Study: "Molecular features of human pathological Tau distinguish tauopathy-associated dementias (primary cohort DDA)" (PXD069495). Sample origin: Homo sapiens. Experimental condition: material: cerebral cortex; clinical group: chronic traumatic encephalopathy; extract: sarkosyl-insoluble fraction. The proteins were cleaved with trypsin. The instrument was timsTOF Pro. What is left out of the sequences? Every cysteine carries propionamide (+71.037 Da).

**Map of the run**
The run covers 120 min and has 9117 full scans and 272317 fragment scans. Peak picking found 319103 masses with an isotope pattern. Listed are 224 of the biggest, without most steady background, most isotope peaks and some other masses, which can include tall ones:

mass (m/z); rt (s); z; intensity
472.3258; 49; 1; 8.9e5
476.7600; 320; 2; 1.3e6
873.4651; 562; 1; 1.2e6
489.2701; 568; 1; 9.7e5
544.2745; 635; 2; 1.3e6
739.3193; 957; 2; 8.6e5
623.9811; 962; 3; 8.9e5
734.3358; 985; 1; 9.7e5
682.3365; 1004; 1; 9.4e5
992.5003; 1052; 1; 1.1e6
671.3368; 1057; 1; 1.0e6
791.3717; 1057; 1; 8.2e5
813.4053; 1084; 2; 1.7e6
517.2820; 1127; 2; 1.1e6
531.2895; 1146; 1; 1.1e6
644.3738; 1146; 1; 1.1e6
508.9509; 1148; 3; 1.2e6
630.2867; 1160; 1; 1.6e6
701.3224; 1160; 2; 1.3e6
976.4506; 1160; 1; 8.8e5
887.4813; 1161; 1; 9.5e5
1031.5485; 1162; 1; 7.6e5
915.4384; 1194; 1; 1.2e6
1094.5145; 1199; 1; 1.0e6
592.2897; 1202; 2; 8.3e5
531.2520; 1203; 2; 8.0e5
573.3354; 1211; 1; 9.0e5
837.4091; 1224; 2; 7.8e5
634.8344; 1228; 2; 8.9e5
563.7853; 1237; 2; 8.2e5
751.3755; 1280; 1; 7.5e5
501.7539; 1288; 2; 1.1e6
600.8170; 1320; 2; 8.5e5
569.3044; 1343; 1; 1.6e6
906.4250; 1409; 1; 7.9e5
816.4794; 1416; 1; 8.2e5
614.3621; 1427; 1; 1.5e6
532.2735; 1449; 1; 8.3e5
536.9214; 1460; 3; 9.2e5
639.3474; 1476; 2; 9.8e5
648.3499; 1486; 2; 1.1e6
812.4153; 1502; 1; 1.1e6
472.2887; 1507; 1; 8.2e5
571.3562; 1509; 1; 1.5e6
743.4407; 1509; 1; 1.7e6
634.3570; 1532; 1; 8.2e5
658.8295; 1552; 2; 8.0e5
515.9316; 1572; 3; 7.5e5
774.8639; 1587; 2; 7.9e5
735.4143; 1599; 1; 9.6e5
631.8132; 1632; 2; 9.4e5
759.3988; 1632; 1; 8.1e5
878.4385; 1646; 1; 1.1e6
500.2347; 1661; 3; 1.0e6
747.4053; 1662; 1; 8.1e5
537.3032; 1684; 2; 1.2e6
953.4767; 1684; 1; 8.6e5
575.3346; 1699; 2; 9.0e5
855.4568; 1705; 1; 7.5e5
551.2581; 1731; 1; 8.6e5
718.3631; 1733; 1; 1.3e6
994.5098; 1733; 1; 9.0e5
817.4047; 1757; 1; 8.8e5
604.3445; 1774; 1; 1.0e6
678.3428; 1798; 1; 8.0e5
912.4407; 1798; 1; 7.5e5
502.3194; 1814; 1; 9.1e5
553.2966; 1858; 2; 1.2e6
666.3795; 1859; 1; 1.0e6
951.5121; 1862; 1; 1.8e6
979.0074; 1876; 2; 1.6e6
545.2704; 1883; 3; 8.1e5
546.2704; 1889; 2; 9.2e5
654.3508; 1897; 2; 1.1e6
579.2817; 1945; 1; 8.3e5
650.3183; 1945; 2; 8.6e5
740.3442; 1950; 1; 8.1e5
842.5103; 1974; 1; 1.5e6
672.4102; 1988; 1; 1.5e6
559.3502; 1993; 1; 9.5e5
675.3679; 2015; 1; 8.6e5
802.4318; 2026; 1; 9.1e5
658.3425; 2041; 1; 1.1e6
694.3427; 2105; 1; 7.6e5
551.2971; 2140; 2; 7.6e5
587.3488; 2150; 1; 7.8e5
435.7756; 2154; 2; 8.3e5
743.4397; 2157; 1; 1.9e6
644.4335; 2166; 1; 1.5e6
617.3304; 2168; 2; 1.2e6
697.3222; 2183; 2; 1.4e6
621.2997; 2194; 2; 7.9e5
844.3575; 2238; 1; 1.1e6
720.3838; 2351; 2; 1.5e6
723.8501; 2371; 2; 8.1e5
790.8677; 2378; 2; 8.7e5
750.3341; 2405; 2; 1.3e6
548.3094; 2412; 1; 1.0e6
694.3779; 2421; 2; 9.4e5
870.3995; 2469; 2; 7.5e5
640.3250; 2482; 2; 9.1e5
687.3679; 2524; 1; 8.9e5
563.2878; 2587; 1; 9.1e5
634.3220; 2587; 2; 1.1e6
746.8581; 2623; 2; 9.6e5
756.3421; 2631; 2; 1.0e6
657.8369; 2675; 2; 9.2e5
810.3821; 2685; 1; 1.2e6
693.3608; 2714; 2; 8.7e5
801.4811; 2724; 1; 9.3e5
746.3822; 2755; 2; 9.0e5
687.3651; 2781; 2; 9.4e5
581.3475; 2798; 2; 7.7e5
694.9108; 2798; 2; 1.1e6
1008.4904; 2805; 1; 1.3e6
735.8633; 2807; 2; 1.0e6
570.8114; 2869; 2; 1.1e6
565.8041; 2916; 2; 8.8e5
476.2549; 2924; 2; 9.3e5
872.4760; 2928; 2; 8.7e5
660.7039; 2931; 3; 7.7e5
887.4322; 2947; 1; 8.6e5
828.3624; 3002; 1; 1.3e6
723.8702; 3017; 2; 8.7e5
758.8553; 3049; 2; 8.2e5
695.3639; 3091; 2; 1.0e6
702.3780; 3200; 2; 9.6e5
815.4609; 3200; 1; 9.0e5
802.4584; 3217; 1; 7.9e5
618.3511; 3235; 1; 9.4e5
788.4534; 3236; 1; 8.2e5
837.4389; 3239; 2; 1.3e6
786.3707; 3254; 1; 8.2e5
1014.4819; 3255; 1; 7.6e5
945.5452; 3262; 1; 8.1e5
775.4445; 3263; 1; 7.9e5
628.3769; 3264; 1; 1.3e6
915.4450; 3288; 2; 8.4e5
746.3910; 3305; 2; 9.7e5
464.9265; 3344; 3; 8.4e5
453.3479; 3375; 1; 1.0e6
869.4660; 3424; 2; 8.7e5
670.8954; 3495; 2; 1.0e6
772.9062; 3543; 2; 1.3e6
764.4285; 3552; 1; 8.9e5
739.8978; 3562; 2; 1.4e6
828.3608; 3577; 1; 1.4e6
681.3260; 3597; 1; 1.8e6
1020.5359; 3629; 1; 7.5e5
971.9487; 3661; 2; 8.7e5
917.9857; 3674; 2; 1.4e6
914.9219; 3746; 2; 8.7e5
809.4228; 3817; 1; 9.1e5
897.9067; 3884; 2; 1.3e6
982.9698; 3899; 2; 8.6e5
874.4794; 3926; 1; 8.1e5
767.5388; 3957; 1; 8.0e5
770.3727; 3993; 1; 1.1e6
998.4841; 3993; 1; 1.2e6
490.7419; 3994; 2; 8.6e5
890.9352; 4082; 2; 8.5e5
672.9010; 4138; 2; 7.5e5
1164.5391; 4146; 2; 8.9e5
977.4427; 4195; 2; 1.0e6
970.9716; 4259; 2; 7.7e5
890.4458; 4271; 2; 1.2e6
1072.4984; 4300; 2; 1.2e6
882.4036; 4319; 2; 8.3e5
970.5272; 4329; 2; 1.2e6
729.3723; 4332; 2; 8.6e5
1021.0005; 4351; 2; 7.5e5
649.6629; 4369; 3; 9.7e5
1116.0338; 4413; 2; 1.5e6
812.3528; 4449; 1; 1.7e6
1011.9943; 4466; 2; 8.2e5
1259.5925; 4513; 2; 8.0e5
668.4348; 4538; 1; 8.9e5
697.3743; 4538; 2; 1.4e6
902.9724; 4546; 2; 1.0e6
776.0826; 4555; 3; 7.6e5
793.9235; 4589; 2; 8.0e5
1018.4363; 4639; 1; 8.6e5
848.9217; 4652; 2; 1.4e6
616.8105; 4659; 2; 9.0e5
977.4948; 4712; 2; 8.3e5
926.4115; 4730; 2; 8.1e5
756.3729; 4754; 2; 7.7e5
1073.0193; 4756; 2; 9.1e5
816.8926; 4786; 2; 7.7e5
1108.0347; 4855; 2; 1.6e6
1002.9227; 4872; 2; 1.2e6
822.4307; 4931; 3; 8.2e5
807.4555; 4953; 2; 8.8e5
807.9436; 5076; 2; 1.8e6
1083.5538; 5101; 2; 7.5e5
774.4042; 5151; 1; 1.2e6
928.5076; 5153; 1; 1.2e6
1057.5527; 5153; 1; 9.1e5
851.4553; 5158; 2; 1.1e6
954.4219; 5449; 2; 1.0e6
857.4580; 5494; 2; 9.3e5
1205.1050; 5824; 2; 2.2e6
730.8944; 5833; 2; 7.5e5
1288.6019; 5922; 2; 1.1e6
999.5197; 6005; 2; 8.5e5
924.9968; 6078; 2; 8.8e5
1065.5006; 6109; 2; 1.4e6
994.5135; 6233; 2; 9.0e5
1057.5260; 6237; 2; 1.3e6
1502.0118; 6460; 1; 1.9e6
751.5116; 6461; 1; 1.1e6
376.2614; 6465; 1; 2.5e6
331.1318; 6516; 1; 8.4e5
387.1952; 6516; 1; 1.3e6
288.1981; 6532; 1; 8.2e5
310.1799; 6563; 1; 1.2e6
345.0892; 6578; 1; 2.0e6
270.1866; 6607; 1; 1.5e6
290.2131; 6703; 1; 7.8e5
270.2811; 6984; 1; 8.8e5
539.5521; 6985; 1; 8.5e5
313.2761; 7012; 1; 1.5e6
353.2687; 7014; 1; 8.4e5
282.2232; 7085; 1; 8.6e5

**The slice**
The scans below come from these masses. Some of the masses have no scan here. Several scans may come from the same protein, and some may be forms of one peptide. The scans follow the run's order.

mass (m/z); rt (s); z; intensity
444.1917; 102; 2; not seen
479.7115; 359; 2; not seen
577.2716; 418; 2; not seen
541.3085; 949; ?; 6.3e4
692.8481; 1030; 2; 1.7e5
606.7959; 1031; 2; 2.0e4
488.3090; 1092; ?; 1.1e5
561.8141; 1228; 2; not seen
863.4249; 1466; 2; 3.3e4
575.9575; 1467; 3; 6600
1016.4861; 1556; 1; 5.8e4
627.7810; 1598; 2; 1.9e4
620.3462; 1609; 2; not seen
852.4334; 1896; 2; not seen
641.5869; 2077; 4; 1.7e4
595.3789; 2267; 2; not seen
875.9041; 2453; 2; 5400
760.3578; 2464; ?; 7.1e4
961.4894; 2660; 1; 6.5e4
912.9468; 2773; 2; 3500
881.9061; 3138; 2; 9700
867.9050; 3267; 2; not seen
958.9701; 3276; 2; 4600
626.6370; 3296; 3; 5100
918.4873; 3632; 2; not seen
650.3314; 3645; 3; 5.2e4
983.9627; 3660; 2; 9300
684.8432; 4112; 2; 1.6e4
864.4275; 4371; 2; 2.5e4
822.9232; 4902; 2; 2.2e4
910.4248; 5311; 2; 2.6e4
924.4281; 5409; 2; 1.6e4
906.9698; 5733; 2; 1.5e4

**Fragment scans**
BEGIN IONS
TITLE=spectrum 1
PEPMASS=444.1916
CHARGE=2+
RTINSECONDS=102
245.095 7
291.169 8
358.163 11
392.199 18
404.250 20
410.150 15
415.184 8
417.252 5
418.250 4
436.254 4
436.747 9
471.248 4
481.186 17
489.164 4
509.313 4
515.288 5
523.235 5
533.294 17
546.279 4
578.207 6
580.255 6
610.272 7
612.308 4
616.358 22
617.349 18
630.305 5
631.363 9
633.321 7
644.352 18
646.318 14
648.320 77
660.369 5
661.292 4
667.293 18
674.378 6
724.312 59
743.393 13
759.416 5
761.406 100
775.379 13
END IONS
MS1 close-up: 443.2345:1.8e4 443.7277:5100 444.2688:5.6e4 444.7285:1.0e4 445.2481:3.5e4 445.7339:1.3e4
Peptide: YGGSMCAK
Probability correct: 99%
Protein: Large ribosomal subunit protein eL34 (RPL34, P49207)
Explained peaks: 392.199 y3 | 523.235 y4 | 610.272 y5 | 667.293 y6 | 724.312 y7

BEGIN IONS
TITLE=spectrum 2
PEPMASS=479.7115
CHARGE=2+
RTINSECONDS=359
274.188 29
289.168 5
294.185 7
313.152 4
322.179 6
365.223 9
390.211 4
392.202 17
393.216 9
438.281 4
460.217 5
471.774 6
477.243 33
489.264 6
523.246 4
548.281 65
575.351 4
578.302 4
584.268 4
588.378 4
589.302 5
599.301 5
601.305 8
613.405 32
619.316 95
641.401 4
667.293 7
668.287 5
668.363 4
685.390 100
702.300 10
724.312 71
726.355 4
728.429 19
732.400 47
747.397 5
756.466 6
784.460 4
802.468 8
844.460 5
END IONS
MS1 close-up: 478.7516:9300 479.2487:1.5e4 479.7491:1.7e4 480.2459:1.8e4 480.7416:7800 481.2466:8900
Against scan 1, this peptide measures about 71.04 Da heavier. Recurring here: scan 1's y3, y4, y6 and y7.
Peptide: AYGGSMCAK
Probability correct: 90%
Protein: Large ribosomal subunit protein eL34 (RPL34, P49207)
Explained peaks: 392.202 y3 | 523.246 y4 | 667.293 y6 | 724.312 y7
Apparently also in the isolation window: EPIAASTNR (2+), giving 390.211 y3 | 477.243 y4 | 548.281 y5 | 619.316 y6 | 732.400 y7

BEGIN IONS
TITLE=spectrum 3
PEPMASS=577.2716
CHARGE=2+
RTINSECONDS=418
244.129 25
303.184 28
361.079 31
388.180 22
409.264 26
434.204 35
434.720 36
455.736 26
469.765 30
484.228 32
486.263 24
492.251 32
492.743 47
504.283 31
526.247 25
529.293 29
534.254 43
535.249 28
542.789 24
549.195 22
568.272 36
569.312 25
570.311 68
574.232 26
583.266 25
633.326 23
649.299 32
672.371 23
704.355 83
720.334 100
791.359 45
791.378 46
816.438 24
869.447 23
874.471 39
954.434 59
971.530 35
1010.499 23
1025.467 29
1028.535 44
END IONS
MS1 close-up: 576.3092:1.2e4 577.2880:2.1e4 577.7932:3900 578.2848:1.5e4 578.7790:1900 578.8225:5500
Peptide: AGAYAACQEAK
Probability correct: 99%
Protein: E3 ubiquitin-protein ligase UBR1 (UBR1, Q8IWV7)
Explained peaks: 434.204 b5 | 649.299 y5 | 720.334 y6 | 791.378 y7 | 954.434 y8 | 1025.467 y9

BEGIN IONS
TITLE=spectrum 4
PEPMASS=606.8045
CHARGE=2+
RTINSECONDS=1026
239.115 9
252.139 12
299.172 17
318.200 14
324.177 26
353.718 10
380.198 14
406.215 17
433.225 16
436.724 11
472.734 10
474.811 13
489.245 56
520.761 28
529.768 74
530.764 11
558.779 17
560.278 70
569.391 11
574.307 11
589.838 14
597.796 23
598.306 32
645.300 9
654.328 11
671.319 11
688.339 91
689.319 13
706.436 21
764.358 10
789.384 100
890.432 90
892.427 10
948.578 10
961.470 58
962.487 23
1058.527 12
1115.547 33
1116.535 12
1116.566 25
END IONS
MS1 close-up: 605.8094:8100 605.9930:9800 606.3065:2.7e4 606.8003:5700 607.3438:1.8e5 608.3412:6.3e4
Peptide: PGPATTQAGDAAR
Probability correct: 99%
Protein: Synaptogyrin-3 (SYNGR3, O43761)
Explained peaks: 252.139 b3 | 406.215 b5-H2O | 472.734 y10-NH3^2 | 489.245 y5 | 520.761 y11-H2O^2 | 529.768 y11^2 | 560.278 y6 | 597.796 prec-H2O^2 | 671.319 y7-NH3 | 688.339 y7 | 764.358 b9-NH3 | 789.384 y8 | 890.432 y9 | 961.470 y10 | 1058.527 y11 | 1115.547 y12

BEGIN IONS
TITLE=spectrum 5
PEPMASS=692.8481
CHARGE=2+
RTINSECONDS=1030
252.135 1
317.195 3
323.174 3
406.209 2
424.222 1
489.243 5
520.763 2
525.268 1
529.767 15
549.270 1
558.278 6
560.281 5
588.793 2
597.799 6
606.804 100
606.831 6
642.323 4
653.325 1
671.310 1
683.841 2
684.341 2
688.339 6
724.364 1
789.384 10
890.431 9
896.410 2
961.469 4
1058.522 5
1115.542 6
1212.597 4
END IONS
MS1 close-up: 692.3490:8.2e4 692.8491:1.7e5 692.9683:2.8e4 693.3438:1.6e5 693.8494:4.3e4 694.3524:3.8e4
Relative to scan 4, this peptide measures about 172.09 Da heavier. Recurring here: that scan's y6, y7, y8, y9, y10, y11, y11^2 and y12. Moved by the same mass: scan 4's b3 to 424.222 (b5 here).
Peptide: TAPGPATTQAGDAAR
Probability correct: 99%
Protein: Synaptogyrin-3 (SYNGR3, O43761)
Explained peaks: 252.135 b3-H2O | 317.195 y3 | 323.174 int(APGP) | 406.209 b5-H2O | 424.222 b5 | 489.243 y5 | 520.763 y11-H2O^2 | 525.268 int(PGPATT) | 529.767 y11^2 | 549.270 y12-H2O^2 | 558.278 y12^2 | 560.281 y6 | 597.799 y13-H2O^2 | 606.804 y13^2 | 642.323 y14^2 | 671.310 y7-NH3 | 683.841 prec-H2O^2 | 684.341 prec-NH3^2 | 688.339 y7 | 789.384 y8 | 890.431 y9 | 961.469 y10 | 1058.522 y11 | 1115.542 y12 | 1212.597 y13

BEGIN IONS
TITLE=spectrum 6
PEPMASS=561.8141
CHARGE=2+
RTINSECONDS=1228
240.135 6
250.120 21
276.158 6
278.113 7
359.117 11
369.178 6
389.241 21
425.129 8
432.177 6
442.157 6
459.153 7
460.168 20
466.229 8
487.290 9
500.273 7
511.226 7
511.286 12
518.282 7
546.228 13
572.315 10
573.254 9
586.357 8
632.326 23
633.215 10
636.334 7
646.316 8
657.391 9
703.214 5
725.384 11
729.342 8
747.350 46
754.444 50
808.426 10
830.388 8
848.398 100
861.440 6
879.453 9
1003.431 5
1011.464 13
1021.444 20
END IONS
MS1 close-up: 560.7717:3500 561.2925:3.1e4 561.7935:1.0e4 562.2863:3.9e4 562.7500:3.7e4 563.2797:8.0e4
Peptide: (pyro)-EEKPAVTAAPK
Probability correct: 55%
Other possibilities: something else 45%
Protein: Alpha-crystallin B chain (CRYAB, P02511), if the peptide is right
Explained peaks: 240.135 int(AAP) | 369.178 b3 | 466.229 b4 | 487.290 y5 | 511.286 int(PAVTAA) | 586.357 y6 | 636.334 b6 | 657.391 y7 | 754.444 y8 | 808.426 b8 | 861.440 b9-H2O | 879.453 b9

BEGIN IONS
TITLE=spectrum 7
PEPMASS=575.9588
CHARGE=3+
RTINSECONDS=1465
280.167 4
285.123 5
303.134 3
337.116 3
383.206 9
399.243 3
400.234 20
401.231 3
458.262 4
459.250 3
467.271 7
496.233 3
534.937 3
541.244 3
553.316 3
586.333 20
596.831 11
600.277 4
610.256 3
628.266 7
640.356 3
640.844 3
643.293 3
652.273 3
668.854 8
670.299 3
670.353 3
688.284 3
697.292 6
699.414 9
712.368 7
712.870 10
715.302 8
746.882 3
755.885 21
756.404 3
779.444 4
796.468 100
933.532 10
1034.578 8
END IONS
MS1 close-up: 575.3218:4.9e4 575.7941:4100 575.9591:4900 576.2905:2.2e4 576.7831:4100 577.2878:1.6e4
Peptide: SQSSGSSATHPISVPGAR
Probability correct: 99%
Protein: Insulin receptor substrate 2 (IRS2, Q9Y4H2)
Explained peaks: 285.123 b3-H2O | 303.134 b3 | 383.206 y4-NH3 | 400.234 y4 | 458.262 y9-H2O^2 | 467.271 y9^2 | 553.316 y11^2 | 586.333 y6 | 596.831 y12^2 | 668.854 y14^2 | 699.414 y7 | 712.368 y15^2 | 712.870 y15^2 M+1 | 746.882 y16-H2O^2 | 755.885 y16^2 | 779.444 y8-NH3 | 796.468 y8 | 933.532 y9 | 1034.578 y10

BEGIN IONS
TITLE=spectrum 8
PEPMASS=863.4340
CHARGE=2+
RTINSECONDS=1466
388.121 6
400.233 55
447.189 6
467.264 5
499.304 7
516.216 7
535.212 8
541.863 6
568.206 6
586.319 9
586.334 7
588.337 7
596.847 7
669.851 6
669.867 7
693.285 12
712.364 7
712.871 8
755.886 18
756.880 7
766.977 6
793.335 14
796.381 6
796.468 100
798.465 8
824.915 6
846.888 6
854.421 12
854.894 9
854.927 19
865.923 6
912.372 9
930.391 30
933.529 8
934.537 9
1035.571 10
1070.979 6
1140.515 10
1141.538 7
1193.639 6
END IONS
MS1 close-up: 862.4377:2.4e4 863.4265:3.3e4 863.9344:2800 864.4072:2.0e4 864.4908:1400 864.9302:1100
Same neutral mass as scan 7, in a different charge state and at about the same time. The peaks in common include scan 7's y4, y6, y8, y9, y9^2, y15^2 and y16^2.
Peptide: SQSSGSSATHPISVPGAR
Probability correct: 90%
Protein: Insulin receptor substrate 2 (IRS2, Q9Y4H2)
Explained peaks: 400.233 y4 | 447.189 b5 | 467.264 y9^2 | 499.304 y5 | 586.334 y6 | 712.364 y15^2 | 712.871 y15^2 M+1 | 755.886 y16^2 | 793.335 b9 | 796.468 y8 | 854.421 prec-H2O^2 | 854.927 prec-NH3^2 | 912.372 b10-H2O | 930.391 b10 | 933.529 y9 | 1140.515 b12

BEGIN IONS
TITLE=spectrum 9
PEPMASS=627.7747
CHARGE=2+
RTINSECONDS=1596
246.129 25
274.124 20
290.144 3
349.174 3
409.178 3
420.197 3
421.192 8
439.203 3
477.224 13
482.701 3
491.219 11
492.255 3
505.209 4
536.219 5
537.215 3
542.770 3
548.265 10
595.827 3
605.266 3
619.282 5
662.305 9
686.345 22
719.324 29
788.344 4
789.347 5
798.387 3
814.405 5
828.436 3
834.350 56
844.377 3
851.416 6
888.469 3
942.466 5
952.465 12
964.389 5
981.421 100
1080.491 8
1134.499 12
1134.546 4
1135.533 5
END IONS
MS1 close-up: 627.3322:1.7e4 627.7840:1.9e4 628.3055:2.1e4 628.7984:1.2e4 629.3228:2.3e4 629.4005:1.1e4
Peptide: CVFN(deam)GNAGACR
Probability correct: 99%
Protein: Synaptogyrin-3 (SYNGR3, O43761)
Explained peaks: 246.129 a2 | 274.124 b2 | 420.197 y3 | 421.192 b3 | 477.224 y4 | 482.701 y9-NH3^2 | 491.219 y9^2 | 536.219 b4 | 548.265 y5 | 662.305 y6 | 719.324 y7 | 834.350 y8 | 964.389 y9-NH3 | 981.421 y9 | 1080.491 y10

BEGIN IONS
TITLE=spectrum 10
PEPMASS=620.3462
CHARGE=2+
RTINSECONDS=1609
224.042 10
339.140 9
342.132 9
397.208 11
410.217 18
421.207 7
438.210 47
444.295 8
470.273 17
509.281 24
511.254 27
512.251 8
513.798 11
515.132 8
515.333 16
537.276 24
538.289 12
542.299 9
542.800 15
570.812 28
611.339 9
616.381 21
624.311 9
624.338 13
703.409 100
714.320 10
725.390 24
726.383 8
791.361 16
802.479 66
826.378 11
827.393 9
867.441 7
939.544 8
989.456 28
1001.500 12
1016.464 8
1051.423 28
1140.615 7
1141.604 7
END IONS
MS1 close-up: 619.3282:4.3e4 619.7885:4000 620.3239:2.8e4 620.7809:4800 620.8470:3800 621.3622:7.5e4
Peptide: VGGSHVSTAAVVR
Probability correct: 99%
Protein: Probable D-lactate dehydrogenase, mitochondrial (LDHD, Q86WU2)
Explained peaks: 339.140 int(GGSH) | 410.217 a5 | 438.210 b5 | 444.295 y4 | 470.273 y9^2 | 509.281 a6 | 513.798 y10^2 | 515.333 y5 | 537.276 b6 | 542.299 y11^2 | 570.812 y12^2 | 611.339 prec-H2O^2 | 616.381 y6 | 624.311 b7 | 703.409 y7 | 802.479 y8 | 867.441 b10 | 939.544 y9 | 1140.615 y12

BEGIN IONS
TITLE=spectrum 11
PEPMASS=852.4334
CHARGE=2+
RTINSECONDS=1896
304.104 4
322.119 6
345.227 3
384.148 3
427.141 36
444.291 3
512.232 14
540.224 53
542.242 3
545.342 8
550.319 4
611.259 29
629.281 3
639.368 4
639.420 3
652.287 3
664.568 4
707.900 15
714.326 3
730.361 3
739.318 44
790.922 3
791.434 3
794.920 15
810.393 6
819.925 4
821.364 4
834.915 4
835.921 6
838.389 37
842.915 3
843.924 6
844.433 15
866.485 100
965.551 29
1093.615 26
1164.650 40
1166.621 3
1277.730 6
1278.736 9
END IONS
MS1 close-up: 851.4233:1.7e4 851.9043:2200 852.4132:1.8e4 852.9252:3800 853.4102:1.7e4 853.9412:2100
Peptide: DCHLAQVPSHTVVAR
Probability correct: 99%
Protein: Serotransferrin (TF, P02787)
Explained peaks: 345.227 y3 | 427.141 b3 | 444.291 y4 | 512.232 a4 | 540.224 b4 | 545.342 y5 | 611.259 b5 | 639.368 y12^2 | 707.900 y13^2 | 739.318 b6 | 794.920 y14^2 | 810.393 a7 | 821.364 b7-NH3 | 838.389 b7 | 843.924 prec-NH3^2 | 866.485 y8 | 965.551 y9 | 1093.615 y10 | 1164.650 y11 | 1277.730 y12 | 1278.736 y12 M+1

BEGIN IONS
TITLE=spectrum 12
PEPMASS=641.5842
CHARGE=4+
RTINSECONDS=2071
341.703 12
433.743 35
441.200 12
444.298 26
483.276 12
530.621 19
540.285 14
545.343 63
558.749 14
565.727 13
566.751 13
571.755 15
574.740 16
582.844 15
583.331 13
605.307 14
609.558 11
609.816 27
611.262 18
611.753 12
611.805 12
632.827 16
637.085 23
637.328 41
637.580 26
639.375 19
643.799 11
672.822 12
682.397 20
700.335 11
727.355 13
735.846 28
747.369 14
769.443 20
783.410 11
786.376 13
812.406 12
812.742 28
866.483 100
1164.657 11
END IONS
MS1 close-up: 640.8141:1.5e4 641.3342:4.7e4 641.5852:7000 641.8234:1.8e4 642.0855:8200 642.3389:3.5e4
Against scan 11, the neutral mass is about 859.46 Da heavier. The peaks in common include scan 11's y4, y5, y8, y11 and y12^2.
Peptide: KPVDEYKDCHLAQVPSHTVVAR
Probability correct: 90%
Protein: Serotransferrin (TF, P02787)
Explained peaks: 341.703 y6^2 | 433.743 y8^2 | 441.200 int(PVDE) | 444.298 y4 | 483.276 y9^2 | 545.343 y5 | 566.751 b9-NH3^2 | 609.558 y21^4 | 637.085 prec-H2O^4 | 637.328 prec-NH3^4 | 637.580 prec-NH3^4 M+1 | 639.375 y12^2 | 643.799 b10^2 | 682.397 y6 | 700.335 b11^2 | 727.355 b12-NH3^2 | 735.846 b12^2 | 769.443 y7 | 812.406 y21^3 | 812.742 y21^3 M+1 | 866.483 y8 | 1164.657 y11

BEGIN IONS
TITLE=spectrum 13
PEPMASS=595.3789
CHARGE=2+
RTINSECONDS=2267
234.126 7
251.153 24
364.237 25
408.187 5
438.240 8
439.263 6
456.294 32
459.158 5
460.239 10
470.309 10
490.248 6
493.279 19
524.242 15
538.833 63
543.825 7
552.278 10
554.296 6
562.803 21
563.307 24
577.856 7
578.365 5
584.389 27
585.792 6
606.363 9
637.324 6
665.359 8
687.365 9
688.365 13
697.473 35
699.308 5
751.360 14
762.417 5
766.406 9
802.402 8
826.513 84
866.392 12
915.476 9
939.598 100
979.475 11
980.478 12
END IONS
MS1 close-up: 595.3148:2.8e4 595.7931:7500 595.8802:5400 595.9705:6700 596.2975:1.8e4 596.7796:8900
Peptide: IHLEIKPAIR
Probability correct: 99%
Protein: Dual specificity mitogen-activated protein kinase kinase 1 (MAP2K1, Q02750) (or a close relative)
Explained peaks: 251.153 b2 | 364.237 b3 | 439.263 y4-NH3 | 456.294 y4 | 470.309 y8^2 | 493.279 b4 | 538.833 y9^2 | 578.365 a5 | 584.389 y5 | 606.363 b5 | 697.473 y6 | 826.513 y7 | 939.598 y8

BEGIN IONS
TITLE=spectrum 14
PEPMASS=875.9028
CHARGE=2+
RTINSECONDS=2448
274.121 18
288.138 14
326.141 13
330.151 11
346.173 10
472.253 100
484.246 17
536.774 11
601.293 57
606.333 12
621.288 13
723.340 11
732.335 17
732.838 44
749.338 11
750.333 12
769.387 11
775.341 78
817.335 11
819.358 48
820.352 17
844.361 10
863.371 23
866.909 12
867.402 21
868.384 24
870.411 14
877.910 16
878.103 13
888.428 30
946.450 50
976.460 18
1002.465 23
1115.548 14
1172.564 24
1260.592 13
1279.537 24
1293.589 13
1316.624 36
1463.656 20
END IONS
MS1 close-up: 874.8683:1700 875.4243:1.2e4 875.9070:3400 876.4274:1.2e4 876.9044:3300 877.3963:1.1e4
Peptide: LCM(ox)GSGLNLCEPNNK
Probability correct: 99%
Protein: Serotransferrin (TF, P02787)
Explained peaks: 288.138 b2 | 472.253 y4 | 601.293 y5 | 732.335 y13^2 | 749.338 b7 | 775.341 y6 | 819.358 y14^2 | 863.371 b8 | 870.411 y7-H2O | 888.428 y7 | 976.460 b9 | 1002.465 y8 | 1115.548 y9 | 1172.564 y10 | 1279.537 b11 | 1316.624 y12 | 1463.656 y13

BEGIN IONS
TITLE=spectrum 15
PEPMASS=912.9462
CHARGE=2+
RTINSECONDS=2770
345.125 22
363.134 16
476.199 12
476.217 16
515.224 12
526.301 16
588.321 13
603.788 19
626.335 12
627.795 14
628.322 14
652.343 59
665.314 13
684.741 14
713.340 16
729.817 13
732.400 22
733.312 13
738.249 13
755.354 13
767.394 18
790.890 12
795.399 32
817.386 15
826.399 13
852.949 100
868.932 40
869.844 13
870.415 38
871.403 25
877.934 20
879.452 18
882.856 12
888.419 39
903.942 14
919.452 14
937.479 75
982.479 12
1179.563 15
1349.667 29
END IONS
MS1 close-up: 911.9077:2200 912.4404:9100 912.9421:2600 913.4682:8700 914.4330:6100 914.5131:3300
Peptide: CSTIGLNQPSTPTHAAGV
Probability correct: 85%
Other possibilities: something else 15%
Protein: Dual specificity mitogen-activated protein kinase kinase 1 (MAP2K1, Q02750)
Explained peaks: 345.125 b3-H2O | 363.134 b3 | 476.217 b4 | 515.224 b5-H2O | 628.322 b6-H2O | 652.343 y7 | 817.386 b16-NH3^2 | 870.415 b8-H2O | 871.403 b8-NH3 | 888.419 b8 | 903.942 prec-H2O^2 | 919.452 y10-H2O | 937.479 y10 | 1179.563 y12 | 1349.667 y14

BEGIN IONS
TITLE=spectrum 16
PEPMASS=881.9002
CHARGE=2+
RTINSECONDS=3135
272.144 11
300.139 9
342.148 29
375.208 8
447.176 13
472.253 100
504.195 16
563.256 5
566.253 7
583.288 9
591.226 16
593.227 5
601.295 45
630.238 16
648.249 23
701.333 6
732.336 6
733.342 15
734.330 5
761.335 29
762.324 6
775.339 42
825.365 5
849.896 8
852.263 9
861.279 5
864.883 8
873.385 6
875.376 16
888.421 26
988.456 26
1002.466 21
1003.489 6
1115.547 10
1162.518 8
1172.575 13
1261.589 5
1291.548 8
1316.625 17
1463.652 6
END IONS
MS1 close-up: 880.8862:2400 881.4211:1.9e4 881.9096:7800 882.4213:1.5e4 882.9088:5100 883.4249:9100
Against scan 14, this peptide measures about 11.99 Da heavier. Recurring here: that scan's y4, y5, y6, y7, y8, y9, y10 and y12. Moved by the same mass: that scan's b7 to 761.335, b8 to 875.376, b9 to 988.456, b11 to 1291.548.
Peptide: (fo)-LCMGSGLNLCEPNNK
Probability correct: 85%
Other possibilities: something else 15%
Protein: Serotransferrin (TF, P02787)
Explained peaks: 447.176 b3 | 472.253 y4 | 504.195 b4 | 583.288 y5-H2O | 591.226 b5 | 601.295 y5 | 630.238 b6-H2O | 648.249 b6 | 733.342 a7 | 761.335 b7 | 775.339 y6 | 873.385 prec-NH3^2 | 875.376 b8 | 888.421 y7 | 988.456 b9 | 1002.466 y8 | 1115.547 y9 | 1162.518 b10 | 1172.575 y10 | 1291.548 b11 | 1316.625 y12

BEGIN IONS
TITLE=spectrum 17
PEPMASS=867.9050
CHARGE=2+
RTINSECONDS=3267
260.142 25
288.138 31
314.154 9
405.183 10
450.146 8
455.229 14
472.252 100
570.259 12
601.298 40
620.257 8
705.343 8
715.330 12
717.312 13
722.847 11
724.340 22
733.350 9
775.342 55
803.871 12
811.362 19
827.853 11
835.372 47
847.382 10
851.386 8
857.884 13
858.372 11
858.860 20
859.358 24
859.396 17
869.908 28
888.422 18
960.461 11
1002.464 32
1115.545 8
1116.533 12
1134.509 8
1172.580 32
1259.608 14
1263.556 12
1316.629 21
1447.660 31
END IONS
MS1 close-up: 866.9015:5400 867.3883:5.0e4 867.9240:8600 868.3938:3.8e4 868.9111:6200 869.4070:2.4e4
Compared with scan 14, the neutral mass is about 16.00 Da lighter. The peaks in common include that scan's y4, y5, y6, y7, y8, y9, y10 and y12. Shifted by that mass: that scan's b7 to 733.350, b8 to 847.382, b9 to 960.461, b11 to 1263.556, y13 to 1447.660.
Peptide: LCMGSGLNLCEPNNK
Probability correct: 99%
Protein: Serotransferrin (TF, P02787)
Explained peaks: 260.142 a2 | 288.138 b2 | 450.146 int(CMGS) | 455.229 y4-NH3 | 472.252 y4 | 601.298 y5 | 620.257 b6 | 705.343 a7 | 715.330 b7-H2O | 724.340 y13^2 | 733.350 b7 | 775.342 y6 | 811.362 y14^2 | 847.382 b8 | 859.396 prec-NH3^2 | 888.422 y7 | 960.461 b9 | 1002.464 y8 | 1115.545 y9 | 1134.509 b10 | 1172.580 y10 | 1259.608 y11 | 1263.556 b11 | 1316.629 y12 | 1447.660 y13

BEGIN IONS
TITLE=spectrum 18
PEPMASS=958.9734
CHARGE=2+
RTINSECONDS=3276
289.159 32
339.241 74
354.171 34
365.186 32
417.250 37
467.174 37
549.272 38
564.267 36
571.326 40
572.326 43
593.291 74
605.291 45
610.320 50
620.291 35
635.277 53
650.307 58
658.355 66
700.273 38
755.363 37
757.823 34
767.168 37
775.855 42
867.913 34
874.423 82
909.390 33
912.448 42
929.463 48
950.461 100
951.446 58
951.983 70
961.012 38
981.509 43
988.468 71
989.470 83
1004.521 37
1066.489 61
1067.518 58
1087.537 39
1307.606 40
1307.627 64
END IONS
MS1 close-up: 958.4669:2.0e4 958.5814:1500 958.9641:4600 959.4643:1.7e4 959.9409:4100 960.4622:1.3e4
Peptide: GPIVNEGYVNTDSGPELR
Probability correct: 90%
Protein: Synaptogyrin-3 (SYNGR3, O43761)
Explained peaks: 417.250 y3 | 571.326 y5 | 593.291 b6-NH3 | 610.320 b6 | 650.307 b7-NH3 | 658.355 y6 | 755.363 y7-H2O | 775.855 y14^2 | 874.423 y8 | 912.448 b9-NH3 | 929.463 b9 | 950.461 prec-NH3^2 | 988.468 y9 | 989.470 y9 M+1 | 1087.537 y10 | 1307.627 y12

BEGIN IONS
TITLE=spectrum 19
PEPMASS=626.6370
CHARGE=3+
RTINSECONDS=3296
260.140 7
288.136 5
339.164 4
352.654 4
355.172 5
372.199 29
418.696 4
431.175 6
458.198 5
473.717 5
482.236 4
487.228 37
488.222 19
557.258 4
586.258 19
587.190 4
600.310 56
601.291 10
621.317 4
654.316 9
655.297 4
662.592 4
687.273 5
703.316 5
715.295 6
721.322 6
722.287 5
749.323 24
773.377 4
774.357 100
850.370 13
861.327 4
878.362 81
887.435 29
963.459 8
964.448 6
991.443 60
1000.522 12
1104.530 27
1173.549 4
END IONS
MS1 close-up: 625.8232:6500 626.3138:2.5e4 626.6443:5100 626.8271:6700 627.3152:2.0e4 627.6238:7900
Peptide: ADRDQYELLCLDNT(-h2o)R
Probability correct: 85%
Other possibilities: something else 15%
Protein: Serotransferrin (TF, P02787)
Explained peaks: 260.140 int(LC-CO) | 288.136 int(LC) | 355.172 y3-NH3 | 372.199 y3 | 431.175 b7-NH3^2 | 458.198 b4 | 487.228 y4 | 586.258 b5 | 600.310 y5 | 721.322 a6 | 749.323 b6 | 774.357 y6 | 850.370 a7 | 861.327 b7-NH3 | 878.362 b7 | 887.435 y7 | 963.459 a8 | 991.443 b8 | 1000.522 y8 | 1104.530 b9

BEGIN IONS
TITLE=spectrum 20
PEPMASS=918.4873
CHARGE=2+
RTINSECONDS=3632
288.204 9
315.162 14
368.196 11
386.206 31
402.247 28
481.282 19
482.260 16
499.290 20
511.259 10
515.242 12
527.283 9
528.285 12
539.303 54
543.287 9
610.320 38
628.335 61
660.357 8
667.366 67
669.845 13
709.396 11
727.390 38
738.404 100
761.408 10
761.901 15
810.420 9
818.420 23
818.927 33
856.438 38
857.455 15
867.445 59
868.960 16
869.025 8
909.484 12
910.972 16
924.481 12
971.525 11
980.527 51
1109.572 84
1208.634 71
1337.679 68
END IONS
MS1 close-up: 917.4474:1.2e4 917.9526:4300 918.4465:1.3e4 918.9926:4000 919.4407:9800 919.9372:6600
Peptide: TVNALEVELQ(deam)AQHNLR
Probability correct: 99%
Explained peaks: 288.204 y2 | 315.162 b3 | 368.196 b4-H2O | 386.206 b4 | 402.247 y3 | 481.282 b5-H2O | 482.260 b5-NH3 | 499.290 b5 | 539.303 y4 | 610.320 b6-H2O | 628.335 b6 | 667.366 y5 | 709.396 b7-H2O | 727.390 b7 | 738.404 y6 | 761.408 y13^2 | 818.420 y14^2 | 818.927 y14^2 M+1 | 856.438 b8 | 867.445 y7 | 909.484 prec-H2O^2 | 980.527 y8 | 1109.572 y9 | 1208.634 y10 | 1337.679 y11

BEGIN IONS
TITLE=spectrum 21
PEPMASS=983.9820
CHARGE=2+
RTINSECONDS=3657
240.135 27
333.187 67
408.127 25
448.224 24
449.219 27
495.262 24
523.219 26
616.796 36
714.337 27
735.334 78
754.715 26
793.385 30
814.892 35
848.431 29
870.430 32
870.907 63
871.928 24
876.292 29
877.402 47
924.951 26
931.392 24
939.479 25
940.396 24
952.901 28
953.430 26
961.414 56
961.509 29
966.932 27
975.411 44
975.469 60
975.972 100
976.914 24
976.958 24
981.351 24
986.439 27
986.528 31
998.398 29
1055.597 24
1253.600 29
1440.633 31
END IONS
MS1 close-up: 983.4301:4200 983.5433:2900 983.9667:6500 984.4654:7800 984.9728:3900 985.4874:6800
Peptide: NLNEKDYELLCLDGTR
Probability correct: 99%
Protein: Serotransferrin (TF, P02787)
Explained peaks: 333.187 y3 | 448.224 y4 | 714.337 b6 | 735.334 y6 | 848.431 y7 | 870.430 y14^2 | 877.402 b7 | 961.509 y8 | 975.469 prec-NH3^2 | 975.972 prec-NH3^2 M+1 | 1253.600 y10

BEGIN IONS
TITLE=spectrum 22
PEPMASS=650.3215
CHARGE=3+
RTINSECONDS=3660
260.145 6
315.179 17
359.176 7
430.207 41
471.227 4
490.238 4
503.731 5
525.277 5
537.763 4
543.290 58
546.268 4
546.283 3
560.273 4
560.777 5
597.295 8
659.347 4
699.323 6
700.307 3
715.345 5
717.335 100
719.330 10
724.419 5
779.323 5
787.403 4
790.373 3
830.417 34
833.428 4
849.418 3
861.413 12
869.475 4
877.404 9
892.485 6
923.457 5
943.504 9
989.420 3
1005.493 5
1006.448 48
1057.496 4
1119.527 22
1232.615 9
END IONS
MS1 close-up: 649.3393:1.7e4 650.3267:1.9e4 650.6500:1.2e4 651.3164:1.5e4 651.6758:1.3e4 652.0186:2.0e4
Relative to scan 21, this peptide measures about 18.01 Da lighter. Shared peaks include that scan's b7. Moved by the same mass: scan 21's y3 to 315.179, y4 to 430.207, y6 to 717.335, y7 to 830.417, y8 to 943.504.
Peptide: NLNEKDYELLCLDGT(-h2o)R
Probability correct: 85%
Other possibilities: something else 15%
Protein: Serotransferrin (TF, P02787)
Explained peaks: 315.179 y3 | 359.176 y6^2 | 430.207 y4 | 471.227 b4 | 503.731 b8^2 | 525.277 y5-H2O | 543.290 y5 | 560.273 b9^2 | 560.777 b9^2 M+1 | 699.323 y6-H2O | 700.307 y6-NH3 | 717.335 y6 | 830.417 y7 | 861.413 y14^2 | 877.404 b7 | 943.504 y8 | 989.420 b8-NH3 | 1006.448 b8 | 1119.527 b9 | 1232.615 b10

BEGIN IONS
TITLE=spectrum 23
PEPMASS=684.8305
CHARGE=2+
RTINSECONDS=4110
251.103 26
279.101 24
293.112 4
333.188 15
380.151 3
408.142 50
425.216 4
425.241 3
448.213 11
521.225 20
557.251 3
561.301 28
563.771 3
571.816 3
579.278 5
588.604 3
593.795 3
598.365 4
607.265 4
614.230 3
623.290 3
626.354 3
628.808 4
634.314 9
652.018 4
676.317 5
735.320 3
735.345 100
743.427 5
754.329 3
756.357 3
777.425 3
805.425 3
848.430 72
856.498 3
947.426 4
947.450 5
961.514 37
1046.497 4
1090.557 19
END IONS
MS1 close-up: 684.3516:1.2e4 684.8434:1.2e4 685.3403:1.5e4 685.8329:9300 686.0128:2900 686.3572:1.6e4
Compared with scan 21, this peptide measures about 598.30 Da lighter. Recurring here: that scan's y3, y4, y6, y7 and y8. Shifted by that mass: that scan's b7 to 279.101 (b2 here).
Peptide: DYELLCLDGTR
Probability correct: 99%
Protein: Serotransferrin (TF, P02787)
Explained peaks: 251.103 a2 | 279.101 b2 | 293.112 int(YE) | 333.188 y3 | 408.142 b3 | 448.213 y4 | 521.225 b4 | 561.301 y5 | 634.314 b5 | 676.317 prec-NH3^2 | 735.345 y6 | 848.430 y7 | 961.514 y8 | 1090.557 y9

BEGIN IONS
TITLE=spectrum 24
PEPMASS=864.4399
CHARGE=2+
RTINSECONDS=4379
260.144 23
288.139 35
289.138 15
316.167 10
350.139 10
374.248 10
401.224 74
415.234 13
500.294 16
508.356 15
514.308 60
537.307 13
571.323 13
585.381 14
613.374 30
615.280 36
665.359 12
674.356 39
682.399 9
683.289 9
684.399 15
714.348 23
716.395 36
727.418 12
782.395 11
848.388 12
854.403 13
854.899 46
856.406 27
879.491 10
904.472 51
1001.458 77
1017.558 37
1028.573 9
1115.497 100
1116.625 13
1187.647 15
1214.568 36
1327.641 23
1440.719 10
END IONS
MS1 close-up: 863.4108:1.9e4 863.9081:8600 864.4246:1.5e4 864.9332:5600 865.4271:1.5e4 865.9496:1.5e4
Peptide: CILLVNPDDAEELGR
Probability correct: 90%
Protein: Probable D-lactate dehydrogenase, mitochondrial (LDHD, Q86WU2)
Explained peaks: 260.144 a2 | 288.139 b2 | 401.224 b3 | 514.308 b4 | 585.381 a5 | 613.374 b5 | 674.356 y6 | 727.418 b6 | 1001.458 y9 | 1115.497 y10 | 1214.568 y11 | 1327.641 y12 | 1440.719 y13

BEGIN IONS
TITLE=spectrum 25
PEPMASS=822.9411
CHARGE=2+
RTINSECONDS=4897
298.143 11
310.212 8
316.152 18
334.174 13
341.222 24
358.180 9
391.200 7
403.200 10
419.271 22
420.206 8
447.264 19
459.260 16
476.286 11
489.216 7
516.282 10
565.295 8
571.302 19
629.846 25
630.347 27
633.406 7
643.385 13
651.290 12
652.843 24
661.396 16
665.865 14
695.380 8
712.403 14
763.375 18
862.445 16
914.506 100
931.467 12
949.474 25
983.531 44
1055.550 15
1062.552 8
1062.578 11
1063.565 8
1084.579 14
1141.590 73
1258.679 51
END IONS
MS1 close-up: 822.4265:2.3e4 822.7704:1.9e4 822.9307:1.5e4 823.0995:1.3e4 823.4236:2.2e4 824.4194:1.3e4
Peptide: ESVAPVLSVLTECAR
Probability correct: 99%
Protein: Chaperone Ric-8A (RIC8A, Q9NPQ8)
Explained peaks: 298.143 b3-H2O | 310.212 int(PVL) | 316.152 b3 | 420.206 y3 | 565.295 b6-H2O | 629.846 y11^2 | 630.347 y11^2 M+1 | 763.375 y6 | 862.445 y7 | 931.467 y8-H2O | 949.474 y8 | 1062.552 y9 | 1063.565 y9 M+1 | 1258.679 y11

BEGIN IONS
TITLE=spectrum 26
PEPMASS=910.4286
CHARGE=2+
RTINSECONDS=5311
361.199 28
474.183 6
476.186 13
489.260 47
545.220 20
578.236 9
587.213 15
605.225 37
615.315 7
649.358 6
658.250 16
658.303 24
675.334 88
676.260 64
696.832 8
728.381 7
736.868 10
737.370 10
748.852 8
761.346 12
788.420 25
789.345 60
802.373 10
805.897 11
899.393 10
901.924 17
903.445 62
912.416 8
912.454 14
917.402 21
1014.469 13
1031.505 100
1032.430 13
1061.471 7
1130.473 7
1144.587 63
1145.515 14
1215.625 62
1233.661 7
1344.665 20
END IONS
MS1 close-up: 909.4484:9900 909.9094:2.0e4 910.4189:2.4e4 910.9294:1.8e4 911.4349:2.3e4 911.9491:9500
Peptide: MTDQEAIQDLWQWR
Probability correct: 99%
Protein: Nucleophosmin (NPM1, P06748)
Explained peaks: 361.199 y2 | 474.183 int(TDQE) | 476.186 b4 | 489.260 y3 | 587.213 b5-H2O | 605.225 b5 | 658.250 b6-H2O | 658.303 y4-NH3 | 675.334 y4 | 676.260 b6 | 736.868 y11^2 | 737.370 y11^2 M+1 | 761.346 a7 | 788.420 y5 | 789.345 b7 | 899.393 b8-H2O | 903.445 y6 | 917.402 b8 | 1014.469 y7-NH3 | 1031.505 y7 | 1032.430 b9 | 1144.587 y8 | 1145.515 b10 | 1215.625 y9 | 1344.665 y10

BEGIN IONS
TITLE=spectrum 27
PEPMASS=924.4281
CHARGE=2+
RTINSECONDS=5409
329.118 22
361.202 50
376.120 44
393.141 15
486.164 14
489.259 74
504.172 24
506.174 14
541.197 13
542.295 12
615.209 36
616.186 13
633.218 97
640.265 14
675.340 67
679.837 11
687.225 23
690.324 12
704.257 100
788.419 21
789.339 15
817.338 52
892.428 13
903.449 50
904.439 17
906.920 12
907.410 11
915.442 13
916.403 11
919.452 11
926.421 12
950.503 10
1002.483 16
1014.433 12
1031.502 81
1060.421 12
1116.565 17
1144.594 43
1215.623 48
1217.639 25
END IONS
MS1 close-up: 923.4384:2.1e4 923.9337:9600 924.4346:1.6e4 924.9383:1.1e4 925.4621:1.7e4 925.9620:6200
Against scan 26, this peptide measures about 28.00 Da heavier. The peaks in common include scan 26's y2, y3, y4, y5, y6, y7, y8 and y9. Moved by the same mass: scan 26's b5 to 633.218, b6 to 704.257, b7 to 817.338, b9 to 1060.421.
Peptide: (fo)-MTDQEAIQDLWQWR
Probability correct: 80%
Other possibilities: MT(fo)DQEAIQDLWQWR 5%; something else 15%
Protein: Nucleophosmin (NPM1, P06748)
Explained peaks, assuming the first: 361.202 y2 | 376.120 b3 | 486.164 b4-H2O | 489.259 y3 | 504.172 b4 | 615.209 b5-H2O | 616.186 b5-NH3 | 633.218 b5 | 675.340 y4 | 687.225 b6-NH3 | 704.257 b6 | 788.419 y5 | 817.338 b7 | 903.449 y6 | 1031.502 y7 | 1060.421 b9 | 1144.594 y8 | 1215.623 y9

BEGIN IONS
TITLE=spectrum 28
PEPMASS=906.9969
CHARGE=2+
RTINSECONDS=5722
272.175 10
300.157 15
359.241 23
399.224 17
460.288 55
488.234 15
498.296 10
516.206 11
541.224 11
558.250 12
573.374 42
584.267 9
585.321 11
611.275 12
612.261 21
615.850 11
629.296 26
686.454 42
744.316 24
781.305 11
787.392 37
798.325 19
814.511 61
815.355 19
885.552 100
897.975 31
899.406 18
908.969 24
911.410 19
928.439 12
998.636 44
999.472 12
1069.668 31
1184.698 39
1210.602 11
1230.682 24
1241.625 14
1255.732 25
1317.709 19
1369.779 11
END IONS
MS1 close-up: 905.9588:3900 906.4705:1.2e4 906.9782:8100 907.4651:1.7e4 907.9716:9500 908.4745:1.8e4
Peptide: INSENADALAQLLTLAR
Probability correct: 99%
Protein: E3 ubiquitin-protein ligase UBR1 (UBR1, Q8IWV7)
Explained peaks: 300.157 int(DAL) | 359.241 y3 | 460.288 y4 | 541.224 b5-NH3 | 558.250 b5 | 573.374 y5 | 611.275 b6-H2O | 612.261 b6-NH3 | 629.296 b6 | 686.454 y6 | 744.316 b7 | 798.325 b8-NH3 | 814.511 y7 | 815.355 b8 | 885.552 y8 | 897.975 prec-H2O^2 | 911.410 b9-NH3 | 928.439 b9 | 998.636 y9 | 999.472 b10 | 1069.668 y10 | 1184.698 y11 | 1255.732 y12 | 1369.779 y13

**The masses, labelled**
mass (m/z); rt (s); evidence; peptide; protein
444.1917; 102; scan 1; YGGSMCAK; RPL34
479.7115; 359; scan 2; AYGGSMCAK; RPL34
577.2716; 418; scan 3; AGAYAACQEAK; UBR1
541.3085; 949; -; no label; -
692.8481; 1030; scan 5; TAPGPATTQAGDAAR; SYNGR3
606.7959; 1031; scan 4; PGPATTQAGDAAR; SYNGR3
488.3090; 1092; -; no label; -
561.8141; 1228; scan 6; (pyro)-EEKPAVTAAPK (uncertain); CRYAB, if the peptide is right
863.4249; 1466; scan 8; SQSSGSSATHPISVPGAR; IRS2
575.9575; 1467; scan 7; SQSSGSSATHPISVPGAR; IRS2
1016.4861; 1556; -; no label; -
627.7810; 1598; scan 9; CVFN(deam)GNAGACR; SYNGR3
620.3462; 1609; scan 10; VGGSHVSTAAVVR; LDHD
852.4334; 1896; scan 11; DCHLAQVPSHTVVAR; TF
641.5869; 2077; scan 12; KPVDEYKDCHLAQVPSHTVVAR; TF
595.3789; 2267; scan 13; IHLEIKPAIR; MAP2K1 (or a close relative)
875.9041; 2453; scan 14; LCM(ox)GSGLNLCEPNNK; TF
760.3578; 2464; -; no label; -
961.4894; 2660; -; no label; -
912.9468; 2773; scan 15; CSTIGLNQPSTPTHAAGV; MAP2K1
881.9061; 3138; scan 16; (fo)-LCMGSGLNLCEPNNK; TF
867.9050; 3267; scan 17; LCMGSGLNLCEPNNK; TF
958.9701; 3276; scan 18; GPIVNEGYVNTDSGPELR; SYNGR3
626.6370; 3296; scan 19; ADRDQYELLCLDNT(-h2o)R; TF
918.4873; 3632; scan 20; TVNALEVELQ(deam)AQHNLR; -
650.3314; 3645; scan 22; NLNEKDYELLCLDGT(-h2o)R; TF
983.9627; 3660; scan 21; NLNEKDYELLCLDGTR; TF
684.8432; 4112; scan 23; DYELLCLDGTR; TF
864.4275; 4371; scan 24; CILLVNPDDAEELGR; LDHD
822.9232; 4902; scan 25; ESVAPVLSVLTECAR; RIC8A
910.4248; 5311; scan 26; MTDQEAIQDLWQWR; NPM1
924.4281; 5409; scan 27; (fo)-MTDQEAIQDLWQWR (site uncertain); NPM1
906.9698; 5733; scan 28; INSENADALAQLLTLAR; UBR1

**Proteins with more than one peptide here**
- Scans 1 and 2: 2 peptides of Large ribosomal subunit protein eL34 (RPL34, P49207). These scans cover residues 77-85 of its 117 residues.
- Scans 3 and 28: 2 peptides of E3 ubiquitin-protein ligase UBR1 (UBR1, Q8IWV7). These scans cover residues 273-283 and 1218-1234 of its 1749 residues.
- Scans 4, 5, 9 and 18: 4 peptides of Synaptogyrin-3 (SYNGR3, O43761). These scans cover residues 41-69 and 133-147 of its 229 residues.
- Scans 10 and 24: 2 peptides of Probable D-lactate dehydrogenase, mitochondrial (LDHD, Q86WU2). These scans cover residues 39-51 and 429-443 of its 507 residues.
- Scans 11, 12, 14, 16, 17, 19, 21, 22 and 23: 6 peptides of Serotransferrin (TF, P02787). These scans cover residues 237-273, 516-530 and 572-587 of its 698 residues.
- Scans 13 and 15: 2 peptides of Dual specificity mitogen-activated protein kinase kinase 1 (MAP2K1, Q02750). These scans cover residues 99-108 and 376-393 of its 393 residues. 1 of the peptides could also come from a close relative.